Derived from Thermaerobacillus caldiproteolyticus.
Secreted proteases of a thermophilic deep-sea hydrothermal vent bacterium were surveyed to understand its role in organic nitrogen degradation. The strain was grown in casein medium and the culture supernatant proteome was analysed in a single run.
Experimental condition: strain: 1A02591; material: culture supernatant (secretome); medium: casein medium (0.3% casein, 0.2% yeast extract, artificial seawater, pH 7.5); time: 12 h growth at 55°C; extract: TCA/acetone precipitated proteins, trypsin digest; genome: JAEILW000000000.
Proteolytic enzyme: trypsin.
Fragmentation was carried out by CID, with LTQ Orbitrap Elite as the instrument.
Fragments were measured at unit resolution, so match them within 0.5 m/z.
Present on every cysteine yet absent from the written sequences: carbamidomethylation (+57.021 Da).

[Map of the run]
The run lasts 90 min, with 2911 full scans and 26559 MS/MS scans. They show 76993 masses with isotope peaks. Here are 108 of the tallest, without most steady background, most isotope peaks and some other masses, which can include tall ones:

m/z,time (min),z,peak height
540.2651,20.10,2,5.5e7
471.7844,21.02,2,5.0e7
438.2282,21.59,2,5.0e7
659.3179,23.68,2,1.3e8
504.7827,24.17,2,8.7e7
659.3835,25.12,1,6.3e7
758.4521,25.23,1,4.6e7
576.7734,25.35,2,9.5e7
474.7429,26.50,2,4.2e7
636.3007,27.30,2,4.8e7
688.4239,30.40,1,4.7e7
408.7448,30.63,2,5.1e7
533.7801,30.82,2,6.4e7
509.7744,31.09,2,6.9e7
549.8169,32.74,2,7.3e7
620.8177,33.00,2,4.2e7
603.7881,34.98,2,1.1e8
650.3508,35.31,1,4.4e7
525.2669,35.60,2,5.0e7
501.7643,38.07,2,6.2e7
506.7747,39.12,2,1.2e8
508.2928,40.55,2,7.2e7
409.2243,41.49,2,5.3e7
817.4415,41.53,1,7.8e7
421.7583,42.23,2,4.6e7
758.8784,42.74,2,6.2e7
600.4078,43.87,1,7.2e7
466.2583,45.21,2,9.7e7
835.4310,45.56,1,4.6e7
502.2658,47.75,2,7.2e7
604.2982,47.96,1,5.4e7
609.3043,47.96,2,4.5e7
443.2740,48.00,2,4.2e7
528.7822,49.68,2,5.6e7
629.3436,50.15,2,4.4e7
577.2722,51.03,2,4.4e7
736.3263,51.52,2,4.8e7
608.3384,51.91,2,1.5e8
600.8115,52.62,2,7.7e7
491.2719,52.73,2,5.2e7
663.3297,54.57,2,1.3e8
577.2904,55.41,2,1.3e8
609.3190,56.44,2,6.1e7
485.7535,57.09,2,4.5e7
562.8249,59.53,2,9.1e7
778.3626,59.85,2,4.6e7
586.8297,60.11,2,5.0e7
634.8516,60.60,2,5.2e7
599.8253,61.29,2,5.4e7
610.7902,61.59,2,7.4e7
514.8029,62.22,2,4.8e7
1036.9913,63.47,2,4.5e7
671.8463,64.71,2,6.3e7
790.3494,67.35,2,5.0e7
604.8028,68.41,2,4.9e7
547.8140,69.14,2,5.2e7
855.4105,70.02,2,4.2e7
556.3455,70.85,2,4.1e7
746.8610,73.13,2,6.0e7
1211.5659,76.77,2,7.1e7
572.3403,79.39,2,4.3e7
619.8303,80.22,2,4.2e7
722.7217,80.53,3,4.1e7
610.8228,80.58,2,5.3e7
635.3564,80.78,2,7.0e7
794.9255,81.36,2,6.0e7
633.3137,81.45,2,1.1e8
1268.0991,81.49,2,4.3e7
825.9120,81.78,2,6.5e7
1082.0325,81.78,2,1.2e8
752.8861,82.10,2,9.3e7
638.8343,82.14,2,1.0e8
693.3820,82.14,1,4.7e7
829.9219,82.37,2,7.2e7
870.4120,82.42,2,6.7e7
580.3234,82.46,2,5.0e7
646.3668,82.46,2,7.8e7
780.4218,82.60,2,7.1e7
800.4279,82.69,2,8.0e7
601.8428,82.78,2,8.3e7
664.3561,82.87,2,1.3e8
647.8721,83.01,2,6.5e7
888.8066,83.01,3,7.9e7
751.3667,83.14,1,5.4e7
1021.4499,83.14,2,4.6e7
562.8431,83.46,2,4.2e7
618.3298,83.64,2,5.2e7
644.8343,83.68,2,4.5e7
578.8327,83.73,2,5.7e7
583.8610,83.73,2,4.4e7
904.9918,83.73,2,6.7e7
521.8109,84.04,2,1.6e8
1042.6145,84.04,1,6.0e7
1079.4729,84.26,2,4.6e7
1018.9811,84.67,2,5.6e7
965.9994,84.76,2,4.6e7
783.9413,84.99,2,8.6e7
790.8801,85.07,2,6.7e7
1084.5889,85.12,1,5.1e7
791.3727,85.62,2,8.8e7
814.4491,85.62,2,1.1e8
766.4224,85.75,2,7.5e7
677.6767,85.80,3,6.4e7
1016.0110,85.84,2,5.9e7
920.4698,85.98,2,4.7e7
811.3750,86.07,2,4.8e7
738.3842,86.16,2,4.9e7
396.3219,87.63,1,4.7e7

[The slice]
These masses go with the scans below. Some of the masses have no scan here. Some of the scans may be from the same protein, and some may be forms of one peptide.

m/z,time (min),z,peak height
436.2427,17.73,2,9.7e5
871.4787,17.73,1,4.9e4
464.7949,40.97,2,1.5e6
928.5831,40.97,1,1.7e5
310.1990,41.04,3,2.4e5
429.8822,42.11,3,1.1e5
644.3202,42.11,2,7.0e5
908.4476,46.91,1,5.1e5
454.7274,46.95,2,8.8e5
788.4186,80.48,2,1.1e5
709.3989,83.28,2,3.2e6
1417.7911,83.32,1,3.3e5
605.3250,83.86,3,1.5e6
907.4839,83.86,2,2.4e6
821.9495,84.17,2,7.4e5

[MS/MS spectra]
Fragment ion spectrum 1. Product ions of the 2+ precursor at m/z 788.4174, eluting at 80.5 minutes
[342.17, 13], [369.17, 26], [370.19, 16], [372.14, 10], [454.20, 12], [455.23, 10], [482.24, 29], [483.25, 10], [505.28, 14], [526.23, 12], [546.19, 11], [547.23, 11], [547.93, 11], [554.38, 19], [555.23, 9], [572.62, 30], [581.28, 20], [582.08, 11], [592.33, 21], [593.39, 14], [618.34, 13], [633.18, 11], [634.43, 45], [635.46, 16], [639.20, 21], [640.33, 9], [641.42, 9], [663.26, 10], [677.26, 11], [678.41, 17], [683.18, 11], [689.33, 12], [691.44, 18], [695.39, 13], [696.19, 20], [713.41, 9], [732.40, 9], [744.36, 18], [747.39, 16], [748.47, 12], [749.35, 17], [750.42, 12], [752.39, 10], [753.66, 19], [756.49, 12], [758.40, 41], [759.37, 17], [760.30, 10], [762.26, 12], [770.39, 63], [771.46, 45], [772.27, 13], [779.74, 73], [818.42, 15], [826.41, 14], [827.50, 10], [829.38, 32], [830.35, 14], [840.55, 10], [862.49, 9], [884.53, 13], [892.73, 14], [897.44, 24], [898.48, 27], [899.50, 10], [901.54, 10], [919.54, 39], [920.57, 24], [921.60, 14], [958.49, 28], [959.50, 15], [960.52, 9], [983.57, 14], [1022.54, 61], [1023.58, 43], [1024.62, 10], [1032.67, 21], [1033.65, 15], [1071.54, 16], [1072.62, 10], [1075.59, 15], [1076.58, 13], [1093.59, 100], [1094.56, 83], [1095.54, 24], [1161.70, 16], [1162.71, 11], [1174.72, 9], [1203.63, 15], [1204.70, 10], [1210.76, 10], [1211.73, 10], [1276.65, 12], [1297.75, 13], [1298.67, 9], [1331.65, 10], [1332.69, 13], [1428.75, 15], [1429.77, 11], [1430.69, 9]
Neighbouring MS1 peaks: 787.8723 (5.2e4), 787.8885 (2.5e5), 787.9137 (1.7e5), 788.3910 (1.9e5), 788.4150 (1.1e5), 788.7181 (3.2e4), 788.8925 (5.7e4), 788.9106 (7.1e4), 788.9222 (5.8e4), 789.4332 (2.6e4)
Likeliest peptide: ANIDELGIDRLSMK picked at isotope +1
Confidence: 99%
Protein: Dihydrolipoyl dehydrogenase (HNR31_001962, A0A7V9Z748, Thermaerobacillus caldiproteolyticus)
Peak annotations: 634.43 [y5+], 749.35 [y6+ +D], 862.49 [y7+ +I], 919.54 [y8+ +G], 1032.67 [y9+ +L], 1161.70 [y10+ +E], 1276.65 [y11+ +D], 713.41 [b7+], 826.41 [b8+ +I], 1210.76 [b11+ +DRL], 1297.75 [b12+ +S], 1428.75 [b13+ +M], 732.40 [y6-NH3+], 526.23 [b5-NH3+], 639.20 [b6-NH3+ or y11++], 695.39 [b7-H2O+ or y12++], 635.46 [y5+ isotope], 827.50 [b8+ isotope], 920.57 [y8+ isotope], 1033.65 [y9+ isotope], 1162.71 [y10+ isotope], 1298.67 [b12+ isotope], 1429.77 [b13+ isotope]

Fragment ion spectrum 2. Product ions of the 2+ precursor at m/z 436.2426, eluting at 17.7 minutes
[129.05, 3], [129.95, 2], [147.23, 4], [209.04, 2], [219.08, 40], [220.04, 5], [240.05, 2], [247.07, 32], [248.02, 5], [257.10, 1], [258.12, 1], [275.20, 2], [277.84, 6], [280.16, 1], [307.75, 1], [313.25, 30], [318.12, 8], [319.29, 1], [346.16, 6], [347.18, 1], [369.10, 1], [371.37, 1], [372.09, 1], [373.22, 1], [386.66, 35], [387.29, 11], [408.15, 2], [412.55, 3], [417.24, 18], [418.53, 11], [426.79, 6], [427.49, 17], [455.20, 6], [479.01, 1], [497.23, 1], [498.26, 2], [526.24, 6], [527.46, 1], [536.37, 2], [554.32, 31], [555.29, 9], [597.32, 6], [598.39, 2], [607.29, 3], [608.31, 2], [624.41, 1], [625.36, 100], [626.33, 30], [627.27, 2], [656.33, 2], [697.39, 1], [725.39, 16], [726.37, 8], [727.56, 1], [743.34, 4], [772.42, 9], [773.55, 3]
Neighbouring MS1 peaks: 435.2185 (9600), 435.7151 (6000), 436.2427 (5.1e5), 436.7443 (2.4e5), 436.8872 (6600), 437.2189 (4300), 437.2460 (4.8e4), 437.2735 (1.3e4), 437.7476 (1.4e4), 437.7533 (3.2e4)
Likeliest peptide: VFAHAAQK
Confidence: 99%
Protein: Dihydrolipoyl dehydrogenase (HNR31_001962, A0A7V9Z748, Thermaerobacillus caldiproteolyticus)
Peak annotations: 147.23 [y1+ +K], 346.16 [y3+ +AQ], 417.24 [y4+ +A], 209.04 [y4++], 554.32 [y5+ +H], 277.84 [y5++], 625.36 [y6+ +A], 313.25 [y6++], 772.42 [y7+ +F], 386.66 [y7++], 247.07 [b2+ +VF], 318.12 [b3+ +A], 455.20 [b4+ +H], 526.24 [b5+ +A], 597.32 [b6+ +A], 725.39 [b7+ +Q], 129.05 [y1-H2O+], 607.29 [y6-H2O+], 219.08 [a2+], 427.49 [precursor-H2O++], 555.29 [y5+ isotope], 598.39 [b6+ isotope], 626.33 [y6+ isotope], 726.37 [b7+ isotope], 773.55 [y7+ isotope]

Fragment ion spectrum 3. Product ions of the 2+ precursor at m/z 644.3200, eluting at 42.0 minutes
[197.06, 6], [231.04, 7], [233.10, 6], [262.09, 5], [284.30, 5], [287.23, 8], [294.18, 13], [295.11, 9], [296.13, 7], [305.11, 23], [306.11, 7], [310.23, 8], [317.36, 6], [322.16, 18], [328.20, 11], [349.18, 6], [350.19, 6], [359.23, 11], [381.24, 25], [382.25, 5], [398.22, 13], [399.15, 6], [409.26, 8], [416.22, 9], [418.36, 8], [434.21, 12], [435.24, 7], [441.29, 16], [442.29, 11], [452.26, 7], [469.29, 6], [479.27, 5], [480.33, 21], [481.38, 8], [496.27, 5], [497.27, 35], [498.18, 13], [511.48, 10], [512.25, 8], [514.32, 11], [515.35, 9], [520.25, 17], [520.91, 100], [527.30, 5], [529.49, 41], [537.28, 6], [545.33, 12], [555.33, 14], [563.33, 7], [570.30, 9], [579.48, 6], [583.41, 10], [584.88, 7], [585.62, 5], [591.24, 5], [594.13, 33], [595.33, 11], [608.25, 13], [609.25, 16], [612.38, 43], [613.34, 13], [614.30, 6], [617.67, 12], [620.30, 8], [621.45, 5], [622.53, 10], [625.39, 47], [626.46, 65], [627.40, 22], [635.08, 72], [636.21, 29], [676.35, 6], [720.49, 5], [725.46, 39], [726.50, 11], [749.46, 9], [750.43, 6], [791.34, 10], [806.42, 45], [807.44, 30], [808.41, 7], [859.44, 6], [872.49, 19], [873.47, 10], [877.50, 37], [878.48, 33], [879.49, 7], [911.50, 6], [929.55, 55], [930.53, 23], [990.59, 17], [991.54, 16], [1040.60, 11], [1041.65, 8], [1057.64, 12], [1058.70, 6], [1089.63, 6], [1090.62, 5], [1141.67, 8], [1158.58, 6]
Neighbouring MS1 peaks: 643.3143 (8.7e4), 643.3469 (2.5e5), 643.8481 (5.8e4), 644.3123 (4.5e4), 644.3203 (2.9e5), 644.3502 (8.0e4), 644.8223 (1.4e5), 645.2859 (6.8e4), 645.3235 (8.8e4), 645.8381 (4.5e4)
Likeliest peptide: TEQGFIDVNHK
Confidence: 99%
Protein: Dihydrolipoyl dehydrogenase (HNR31_001962, A0A7V9Z748, Thermaerobacillus caldiproteolyticus)
Peak annotations: 284.30 [y2+ +HK], 497.27 [y4+ +VN], 612.38 [y5+ +D], 725.46 [y6+ +I], 929.55 [y8+ +GF], 1057.64 [y9+ +Q], 529.49 [y9++], 594.13 [y10++ +E], 231.04 [b2+ +TE], 359.23 [b3+ +Q], 416.22 [b4+ +G], 563.33 [b5+ +F], 676.35 [b6+ +I], 791.34 [b7+ +D], 1141.67 [b10+ +VNH], 381.24 [y3-NH3+], 479.27 [y4-H2O+], 480.33 [y4-NH3+], 911.50 [y8-H2O+], 1040.60 [y9-NH3+], 545.33 [b5-H2O+], 398.22 [y3+ or b4-H2O+], 872.49 [y7+ or b8-H2O+], 635.08 [precursor-H2O++], 382.25 [y3-NH3+ isotope], 481.38 [y4-NH3+ isotope], 498.18 [y4+ isotope], 613.34 [y5+ isotope], 726.50 [y6+ isotope], 930.53 [y8+ isotope], 1041.65 [y9-NH3+ isotope], 1058.70 [y9+ isotope]

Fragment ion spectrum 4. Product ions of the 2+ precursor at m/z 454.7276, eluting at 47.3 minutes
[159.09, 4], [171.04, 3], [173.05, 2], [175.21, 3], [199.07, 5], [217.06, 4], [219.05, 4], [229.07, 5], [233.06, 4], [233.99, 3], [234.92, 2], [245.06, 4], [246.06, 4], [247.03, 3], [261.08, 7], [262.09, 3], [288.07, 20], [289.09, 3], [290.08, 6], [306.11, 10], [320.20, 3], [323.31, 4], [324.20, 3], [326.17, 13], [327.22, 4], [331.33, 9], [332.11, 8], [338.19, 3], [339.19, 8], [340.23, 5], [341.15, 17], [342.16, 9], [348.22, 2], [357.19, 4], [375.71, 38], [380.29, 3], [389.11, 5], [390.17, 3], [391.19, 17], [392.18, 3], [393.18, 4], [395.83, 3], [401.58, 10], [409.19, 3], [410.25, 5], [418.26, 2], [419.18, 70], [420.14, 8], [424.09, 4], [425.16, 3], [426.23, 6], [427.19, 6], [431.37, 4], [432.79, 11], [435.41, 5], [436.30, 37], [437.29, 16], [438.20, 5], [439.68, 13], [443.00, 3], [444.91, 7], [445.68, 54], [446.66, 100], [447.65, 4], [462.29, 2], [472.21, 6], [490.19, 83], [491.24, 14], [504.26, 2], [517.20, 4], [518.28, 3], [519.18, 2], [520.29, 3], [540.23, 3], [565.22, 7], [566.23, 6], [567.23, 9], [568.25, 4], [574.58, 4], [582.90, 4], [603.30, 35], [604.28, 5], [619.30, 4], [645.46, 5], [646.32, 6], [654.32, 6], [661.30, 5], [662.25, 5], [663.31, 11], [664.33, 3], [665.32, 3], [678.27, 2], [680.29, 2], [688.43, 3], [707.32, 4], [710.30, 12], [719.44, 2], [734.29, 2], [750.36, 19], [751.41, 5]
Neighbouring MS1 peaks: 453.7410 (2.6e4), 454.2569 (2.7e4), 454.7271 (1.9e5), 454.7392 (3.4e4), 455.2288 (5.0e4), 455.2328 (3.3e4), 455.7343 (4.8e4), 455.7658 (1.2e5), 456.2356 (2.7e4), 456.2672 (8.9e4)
Likeliest peptide: ASFLAEDR
Confidence: 99%
Protein: Dihydrolipoyl dehydrogenase (HNR31_001962, A0A7V9Z748, Thermaerobacillus caldiproteolyticus)
Peak annotations: 290.08 [y2+ +DR], 490.19 [y4+ +AE], 603.30 [y5+ +L], 750.36 [y6+ +F], 375.71 [y6++], 159.09 [b2+ +AS], 306.11 [b3+ +F], 619.30 [b6+ +LAE], 734.29 [b7+ +D], 288.07 [b3-H2O+], 391.19 [a4+], 419.18 [y3+ or b4+], 445.68 [precursor-H2O++], 446.66 [precursor-NH3++], 491.24 [y4+ isotope], 604.28 [y5+ isotope], 751.41 [y6+ isotope]

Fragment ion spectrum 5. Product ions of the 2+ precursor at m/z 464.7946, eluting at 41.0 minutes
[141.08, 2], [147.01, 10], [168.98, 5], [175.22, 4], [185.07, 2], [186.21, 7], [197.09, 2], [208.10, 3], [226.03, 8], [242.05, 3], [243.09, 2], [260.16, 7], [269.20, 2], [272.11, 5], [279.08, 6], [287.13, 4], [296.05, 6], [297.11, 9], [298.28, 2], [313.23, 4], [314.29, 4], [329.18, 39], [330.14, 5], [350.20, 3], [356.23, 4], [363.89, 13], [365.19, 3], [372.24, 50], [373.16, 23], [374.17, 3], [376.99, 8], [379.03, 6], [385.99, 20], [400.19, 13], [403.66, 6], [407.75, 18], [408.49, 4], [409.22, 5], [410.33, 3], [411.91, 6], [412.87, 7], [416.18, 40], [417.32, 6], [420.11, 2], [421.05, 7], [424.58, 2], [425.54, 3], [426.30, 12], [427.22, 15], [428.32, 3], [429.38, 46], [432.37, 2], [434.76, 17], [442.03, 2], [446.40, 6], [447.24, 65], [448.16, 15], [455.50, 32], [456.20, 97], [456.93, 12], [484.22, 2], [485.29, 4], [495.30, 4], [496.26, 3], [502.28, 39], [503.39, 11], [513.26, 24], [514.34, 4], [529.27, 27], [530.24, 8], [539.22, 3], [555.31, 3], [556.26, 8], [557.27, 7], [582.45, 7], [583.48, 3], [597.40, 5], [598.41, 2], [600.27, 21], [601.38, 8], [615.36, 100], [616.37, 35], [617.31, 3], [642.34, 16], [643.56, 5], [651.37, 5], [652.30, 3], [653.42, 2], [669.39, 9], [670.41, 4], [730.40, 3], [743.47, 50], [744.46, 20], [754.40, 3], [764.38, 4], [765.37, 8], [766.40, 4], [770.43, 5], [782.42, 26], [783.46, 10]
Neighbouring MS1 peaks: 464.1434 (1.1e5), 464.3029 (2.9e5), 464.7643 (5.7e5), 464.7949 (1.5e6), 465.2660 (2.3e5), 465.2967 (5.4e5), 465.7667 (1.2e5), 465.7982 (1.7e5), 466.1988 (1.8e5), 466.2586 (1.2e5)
Likeliest peptide: ANKIELIK
Confidence: 99%
Protein: Dihydrolipoyl dehydrogenase (HNR31_001962, A0A7V9Z748, Thermaerobacillus caldiproteolyticus)
Peak annotations: 147.01 [y1+ +K], 260.16 [y2+ +I], 502.28 [y4+ +EL], 615.36 [y5+ +I], 743.47 [y6+ +K], 372.24 [y6++], 429.38 [y7++ +N], 427.22 [b4+], 556.26 [b5+ +E], 669.39 [b6+ +L], 782.42 [b7+ +I], 356.23 [y3-NH3+], 484.22 [y4-H2O+], 485.29 [y4-NH3+], 597.40 [y5-H2O+], 168.98 [b2-NH3+], 296.05 [b3-H2O+], 297.11 [b3-NH3+], 409.22 [b4-H2O+], 539.22 [b5-NH3+], 651.37 [b6-H2O+], 764.38 [b7-H2O+], 765.37 [b7-NH3+], 456.20 [precursor-H2O++], 428.32 [b4+ isotope], 503.39 [y4+ isotope], 616.37 [y5+ isotope], 670.41 [b6+ isotope], 744.46 [y6+ isotope], 766.40 [b7-NH3+ isotope], 783.46 [b7+ isotope]

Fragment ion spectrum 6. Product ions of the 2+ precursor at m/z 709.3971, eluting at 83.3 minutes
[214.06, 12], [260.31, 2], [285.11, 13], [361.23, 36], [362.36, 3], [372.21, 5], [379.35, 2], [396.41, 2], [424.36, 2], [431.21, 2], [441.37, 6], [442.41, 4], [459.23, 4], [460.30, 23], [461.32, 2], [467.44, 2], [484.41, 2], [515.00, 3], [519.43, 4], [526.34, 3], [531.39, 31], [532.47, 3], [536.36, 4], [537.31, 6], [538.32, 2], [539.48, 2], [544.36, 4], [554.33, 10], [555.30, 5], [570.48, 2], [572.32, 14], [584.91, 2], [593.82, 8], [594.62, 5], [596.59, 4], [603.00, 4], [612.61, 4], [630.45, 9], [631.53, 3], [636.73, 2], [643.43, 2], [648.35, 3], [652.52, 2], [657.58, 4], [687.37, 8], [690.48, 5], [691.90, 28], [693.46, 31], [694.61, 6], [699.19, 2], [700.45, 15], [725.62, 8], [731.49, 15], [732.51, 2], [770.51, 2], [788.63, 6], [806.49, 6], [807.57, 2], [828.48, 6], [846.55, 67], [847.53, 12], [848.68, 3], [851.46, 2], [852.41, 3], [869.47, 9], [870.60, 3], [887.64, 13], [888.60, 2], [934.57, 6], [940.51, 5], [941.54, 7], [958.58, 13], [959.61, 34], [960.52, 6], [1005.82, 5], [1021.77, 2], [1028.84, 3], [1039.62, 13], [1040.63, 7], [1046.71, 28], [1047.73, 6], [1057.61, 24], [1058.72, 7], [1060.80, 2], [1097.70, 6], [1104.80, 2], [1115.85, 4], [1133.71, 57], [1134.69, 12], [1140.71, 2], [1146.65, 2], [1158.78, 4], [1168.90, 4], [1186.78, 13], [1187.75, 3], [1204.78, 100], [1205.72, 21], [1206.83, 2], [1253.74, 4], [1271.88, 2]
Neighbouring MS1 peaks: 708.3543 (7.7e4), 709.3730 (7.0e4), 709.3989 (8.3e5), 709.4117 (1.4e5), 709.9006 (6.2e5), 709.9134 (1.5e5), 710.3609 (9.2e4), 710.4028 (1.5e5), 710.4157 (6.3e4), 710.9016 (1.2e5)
Likeliest peptide: NVASSLDTVAVTLK
Confidence: 99%
Protein: Dihydrolipoyl dehydrogenase (HNR31_001962, A0A7V9Z748, Thermaerobacillus caldiproteolyticus)
Peak annotations: 260.31 [y2+ +LK], 361.23 [y3+ +T], 460.30 [y4+ +V], 531.39 [y5+ +A], 630.45 [y6+ +V], 731.49 [y7+ +T], 846.55 [y8+ +D], 959.61 [y9+ +L], 1046.71 [y10+ +S], 1133.71 [y11+ +S], 1204.78 [y12+ +A], 214.06 [b2+ +NV], 285.11 [b3+ +A], 372.21 [b4+ +S], 459.23 [b5+ +S], 572.32 [b6+ +L], 687.37 [b7+ +D], 887.64 [b9+ +TV], 958.58 [b10+ +A], 1057.61 [b11+ +V], 1158.78 [b12+ +T], 828.48 [y8-H2O+], 1186.78 [y12-H2O+], 441.37 [b5-H2O+], 554.33 [b6-H2O+], 770.51 [b8-H2O+], 869.47 [b9-H2O+], 940.51 [b10-H2O+], 1039.62 [b11-H2O+], 1253.74 [b13-H2O+], 431.21 [a5+], 544.36 [a6+], 700.45 [precursor-H2O++], 362.36 [y3+ isotope], 461.32 [y4+ isotope], 532.47 [y5+ isotope], 631.53 [y6+ isotope], 732.51 [y7+ isotope], 847.53 [y8+ isotope], 888.60 [b9+ isotope], 960.52 [y9+ isotope], 1047.73 [y10+ isotope], 1058.72 [b11+ isotope], 1134.69 [y11+ isotope], 1205.72 [y12+ isotope]

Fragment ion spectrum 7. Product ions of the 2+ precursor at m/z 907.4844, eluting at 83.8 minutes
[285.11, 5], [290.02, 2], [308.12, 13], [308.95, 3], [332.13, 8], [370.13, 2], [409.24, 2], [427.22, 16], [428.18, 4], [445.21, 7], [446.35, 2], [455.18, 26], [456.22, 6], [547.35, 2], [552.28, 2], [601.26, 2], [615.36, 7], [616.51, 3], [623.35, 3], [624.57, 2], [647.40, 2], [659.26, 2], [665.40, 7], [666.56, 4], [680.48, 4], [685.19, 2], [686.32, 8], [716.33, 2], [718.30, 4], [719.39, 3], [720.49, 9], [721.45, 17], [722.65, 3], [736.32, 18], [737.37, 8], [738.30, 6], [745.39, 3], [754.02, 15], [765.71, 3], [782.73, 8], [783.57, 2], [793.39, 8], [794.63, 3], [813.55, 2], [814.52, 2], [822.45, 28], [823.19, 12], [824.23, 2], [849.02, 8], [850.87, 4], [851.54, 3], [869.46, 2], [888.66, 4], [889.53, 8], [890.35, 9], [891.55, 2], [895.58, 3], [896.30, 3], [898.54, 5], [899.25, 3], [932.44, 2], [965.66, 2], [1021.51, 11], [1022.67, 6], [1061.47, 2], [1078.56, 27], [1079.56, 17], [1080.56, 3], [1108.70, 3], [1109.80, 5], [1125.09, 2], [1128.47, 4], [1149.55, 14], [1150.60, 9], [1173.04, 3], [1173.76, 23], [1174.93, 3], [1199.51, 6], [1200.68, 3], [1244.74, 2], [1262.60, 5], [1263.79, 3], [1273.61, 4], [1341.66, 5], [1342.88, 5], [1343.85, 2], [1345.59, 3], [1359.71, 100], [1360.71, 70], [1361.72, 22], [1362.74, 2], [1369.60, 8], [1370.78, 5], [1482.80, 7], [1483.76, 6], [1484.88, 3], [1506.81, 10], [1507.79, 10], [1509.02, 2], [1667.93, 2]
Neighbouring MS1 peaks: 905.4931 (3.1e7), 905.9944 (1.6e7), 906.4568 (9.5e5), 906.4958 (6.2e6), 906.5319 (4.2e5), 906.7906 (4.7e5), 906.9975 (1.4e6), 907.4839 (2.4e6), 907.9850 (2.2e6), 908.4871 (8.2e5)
Likeliest peptide: IGHFPLAGN(deam)GYAGIIGQK
Confidence: 98%
Protein: Dihydrolipoyl dehydrogenase (HNR31_001962, A0A7V9Z748, Thermaerobacillus caldiproteolyticus)
Peak annotations: 332.13 [y3+ +GQK], 445.21 [y4+ +I], 615.36 [y6+ +GI], 686.32 [y7+ +A], 1021.51 [y10+ +N(deam)GY], 1078.56 [y11+ +G], 1149.55 [y12+ +A], 1262.60 [y13+ +L], 1359.71 [y14+ +P], 680.48 [y14++], 1506.81 [y15+ +F], 754.02 [y15++], 822.45 [y16++ +H], 850.87 [y17++ +G], 308.12 [b3+ +IGH], 455.18 [b4+ +F], 552.28 [b5+ +P], 665.40 [b6+ +L], 736.32 [b7+ +A], 793.39 [b8+ +G], 1128.47 [b11+ +N(deam)GY], 1199.51 [b12+ +A], 1369.60 [b14+ +GI], 1482.80 [b15+ +I], 889.53 [y9-NH3+], 1061.47 [y11-NH3+], 647.40 [b6-H2O+], 718.30 [b7-H2O+], 890.35 [b9-H2O+], 427.22 [a4+ or y4-H2O+], 898.54 [precursor-H2O++], 446.35 [y4+ isotope], 456.22 [b4+ isotope], 616.51 [y6+ isotope], 666.56 [b6+ isotope], 737.37 [b7+ isotope], 1022.67 [y10+ isotope], 1079.56 [y11+ isotope], 1150.60 [y12+ isotope], 1200.68 [b12+ isotope], 1263.79 [y13+ isotope], 1360.71 [y14+ isotope], 1370.78 [b14+ isotope], 1483.76 [b15+ isotope], 1507.79 [y15+ isotope]

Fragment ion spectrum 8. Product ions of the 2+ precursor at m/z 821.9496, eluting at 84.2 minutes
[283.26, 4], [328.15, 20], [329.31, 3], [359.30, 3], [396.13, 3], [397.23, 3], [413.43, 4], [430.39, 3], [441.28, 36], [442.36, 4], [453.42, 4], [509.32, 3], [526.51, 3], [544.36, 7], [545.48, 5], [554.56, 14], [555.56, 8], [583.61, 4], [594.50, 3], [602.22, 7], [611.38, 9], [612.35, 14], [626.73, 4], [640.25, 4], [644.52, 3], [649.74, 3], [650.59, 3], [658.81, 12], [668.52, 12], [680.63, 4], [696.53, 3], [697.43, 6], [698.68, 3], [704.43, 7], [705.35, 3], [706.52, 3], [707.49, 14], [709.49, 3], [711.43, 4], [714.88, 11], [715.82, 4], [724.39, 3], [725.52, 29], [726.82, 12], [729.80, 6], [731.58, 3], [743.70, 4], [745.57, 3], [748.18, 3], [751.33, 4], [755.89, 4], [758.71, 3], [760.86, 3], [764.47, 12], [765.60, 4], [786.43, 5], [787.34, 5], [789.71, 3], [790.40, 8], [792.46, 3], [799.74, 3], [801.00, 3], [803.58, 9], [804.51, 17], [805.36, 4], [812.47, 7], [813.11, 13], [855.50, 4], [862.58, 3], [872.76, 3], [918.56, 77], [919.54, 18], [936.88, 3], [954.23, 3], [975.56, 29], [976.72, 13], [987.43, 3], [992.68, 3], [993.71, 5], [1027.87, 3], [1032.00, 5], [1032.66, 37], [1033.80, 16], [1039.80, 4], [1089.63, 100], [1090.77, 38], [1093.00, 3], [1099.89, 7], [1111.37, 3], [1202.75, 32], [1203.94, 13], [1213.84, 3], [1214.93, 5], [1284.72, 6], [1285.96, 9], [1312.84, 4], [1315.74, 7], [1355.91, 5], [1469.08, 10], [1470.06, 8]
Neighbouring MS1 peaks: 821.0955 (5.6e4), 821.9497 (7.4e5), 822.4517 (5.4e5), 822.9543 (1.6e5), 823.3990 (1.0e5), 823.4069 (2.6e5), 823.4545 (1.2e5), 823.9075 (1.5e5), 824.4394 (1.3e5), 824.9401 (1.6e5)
Likeliest peptide: DVIIIGGGPGGYNAAIR
Confidence: 99%
Protein: Dihydrolipoyl dehydrogenase (HNR31_001962, A0A7V9Z748, Thermaerobacillus caldiproteolyticus)
Peak annotations: 359.30 [y3+ +AIR], 430.39 [y4+ +A], 544.36 [y5+ +N], 707.49 [y6+ +Y], 764.47 [y7+ +G], 918.56 [y9+ +PG], 975.56 [y10+ +G], 1032.66 [y11+ +G], 1089.63 [y12+ +G], 1202.75 [y13+ +I], 1315.74 [y14+ +I], 658.81 [y14++], 714.88 [y15++ +I], 328.15 [b3+ +DVI], 441.28 [b4+ +I], 554.56 [b5+ +I], 611.38 [b6+ +G], 668.52 [b7+ +G], 725.52 [b8+ +G], 1213.84 [b13+], 1284.72 [b14+ +A], 1355.91 [b15+ +A], 804.51 [b9-H2O+ or y8-NH3+], 813.11 [precursor-H2O++], 442.36 [b4+ isotope], 765.60 [y7+ isotope], 919.54 [y9+ isotope], 976.72 [y10+ isotope], 1033.80 [y11+ isotope], 1090.77 [y12+ isotope], 1203.94 [y13+ isotope]

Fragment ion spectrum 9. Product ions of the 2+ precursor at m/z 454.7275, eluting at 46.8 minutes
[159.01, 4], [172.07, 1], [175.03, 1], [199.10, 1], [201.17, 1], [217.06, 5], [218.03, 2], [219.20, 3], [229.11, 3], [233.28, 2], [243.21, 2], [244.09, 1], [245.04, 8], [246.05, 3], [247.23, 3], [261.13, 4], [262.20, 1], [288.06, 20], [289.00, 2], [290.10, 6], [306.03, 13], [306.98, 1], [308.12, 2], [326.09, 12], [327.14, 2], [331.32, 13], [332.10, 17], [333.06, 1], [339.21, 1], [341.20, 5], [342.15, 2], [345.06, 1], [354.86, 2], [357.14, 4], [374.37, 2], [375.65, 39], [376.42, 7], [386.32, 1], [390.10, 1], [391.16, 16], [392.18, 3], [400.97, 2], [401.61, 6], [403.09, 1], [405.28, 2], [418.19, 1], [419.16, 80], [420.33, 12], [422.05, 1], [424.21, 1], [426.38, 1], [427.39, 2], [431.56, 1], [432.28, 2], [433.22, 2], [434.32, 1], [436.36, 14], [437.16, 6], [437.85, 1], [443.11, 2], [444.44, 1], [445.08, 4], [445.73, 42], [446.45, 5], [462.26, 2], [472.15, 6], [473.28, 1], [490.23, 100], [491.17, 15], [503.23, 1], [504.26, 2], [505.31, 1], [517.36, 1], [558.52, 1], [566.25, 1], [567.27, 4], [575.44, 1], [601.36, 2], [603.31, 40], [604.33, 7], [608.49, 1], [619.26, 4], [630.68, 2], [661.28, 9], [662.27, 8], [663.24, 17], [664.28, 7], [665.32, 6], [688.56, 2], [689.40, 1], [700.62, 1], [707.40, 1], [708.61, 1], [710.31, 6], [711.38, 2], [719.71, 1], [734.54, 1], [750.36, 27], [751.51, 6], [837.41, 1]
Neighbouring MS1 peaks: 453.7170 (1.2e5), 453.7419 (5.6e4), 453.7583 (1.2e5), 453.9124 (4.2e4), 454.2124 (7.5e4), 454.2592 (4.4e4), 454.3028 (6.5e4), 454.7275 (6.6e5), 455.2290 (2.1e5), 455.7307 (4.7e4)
The same precursor as scan 4. Shared peaks include that scan's b2+, b3+, b6+, y2+, y4+, y5+, y6+ and y6++.
Likeliest peptide: ASFLAEDR
Confidence: 99%
Protein: Dihydrolipoyl dehydrogenase (HNR31_001962, A0A7V9Z748, Thermaerobacillus caldiproteolyticus)
Peak annotations: 290.10 [y2+ +DR], 490.23 [y4+ +AE], 603.31 [y5+ +L], 750.36 [y6+ +F], 375.65 [y6++], 159.01 [b2+ +AS], 306.03 [b3+ +F], 619.26 [b6+ +LAE], 288.06 [b3-H2O+], 391.16 [a4+], 462.26 [a5+], 419.16 [y3+ or b4+], 445.73 [precursor-H2O++], 491.17 [y4+ isotope], 604.33 [y5+ isotope], 751.51 [y6+ isotope]

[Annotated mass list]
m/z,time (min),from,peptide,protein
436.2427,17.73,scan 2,VFAHAAQK,Dihydrolipoyl dehydrogenase (A0A7V9Z748)
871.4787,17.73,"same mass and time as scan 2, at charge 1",VFAHAAQK,Dihydrolipoyl dehydrogenase (A0A7V9Z748)
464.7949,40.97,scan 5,ANKIELIK,Dihydrolipoyl dehydrogenase (A0A7V9Z748)
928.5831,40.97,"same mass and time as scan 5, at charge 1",ANKIELIK,Dihydrolipoyl dehydrogenase (A0A7V9Z748)
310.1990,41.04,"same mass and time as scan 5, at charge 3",ANKIELIK,Dihydrolipoyl dehydrogenase (A0A7V9Z748)
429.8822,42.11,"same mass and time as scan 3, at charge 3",TEQGFIDVNHK,Dihydrolipoyl dehydrogenase (A0A7V9Z748)
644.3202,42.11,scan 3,TEQGFIDVNHK,Dihydrolipoyl dehydrogenase (A0A7V9Z748)
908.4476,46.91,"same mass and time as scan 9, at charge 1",ASFLAEDR,Dihydrolipoyl dehydrogenase (A0A7V9Z748)
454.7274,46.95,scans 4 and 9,ASFLAEDR,Dihydrolipoyl dehydrogenase (A0A7V9Z748)
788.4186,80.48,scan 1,ANIDELGIDRLSMK picked at isotope +1,Dihydrolipoyl dehydrogenase (A0A7V9Z748)
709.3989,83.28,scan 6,NVASSLDTVAVTLK,Dihydrolipoyl dehydrogenase (A0A7V9Z748)
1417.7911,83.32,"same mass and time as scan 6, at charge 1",NVASSLDTVAVTLK,Dihydrolipoyl dehydrogenase (A0A7V9Z748)
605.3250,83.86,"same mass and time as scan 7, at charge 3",IGHFPLAGN(deam)GYAGIIGQK,Dihydrolipoyl dehydrogenase (A0A7V9Z748)
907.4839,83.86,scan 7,IGHFPLAGN(deam)GYAGIIGQK,Dihydrolipoyl dehydrogenase (A0A7V9Z748)
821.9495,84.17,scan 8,DVIIIGGGPGGYNAAIR,Dihydrolipoyl dehydrogenase (A0A7V9Z748)

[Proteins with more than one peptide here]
- Scans 1, 2, 3, 4, 5, 6, 7, 8 and 9: 8 peptides of Dihydrolipoyl dehydrogenase (HNR31_001962, A0A7V9Z748, Thermaerobacillus caldiproteolyticus). These scans cover residues 11-27, 57-64, 109-116, 119-126, 243-256, 278-291, 293-303 and 379-396 of its 484 residues.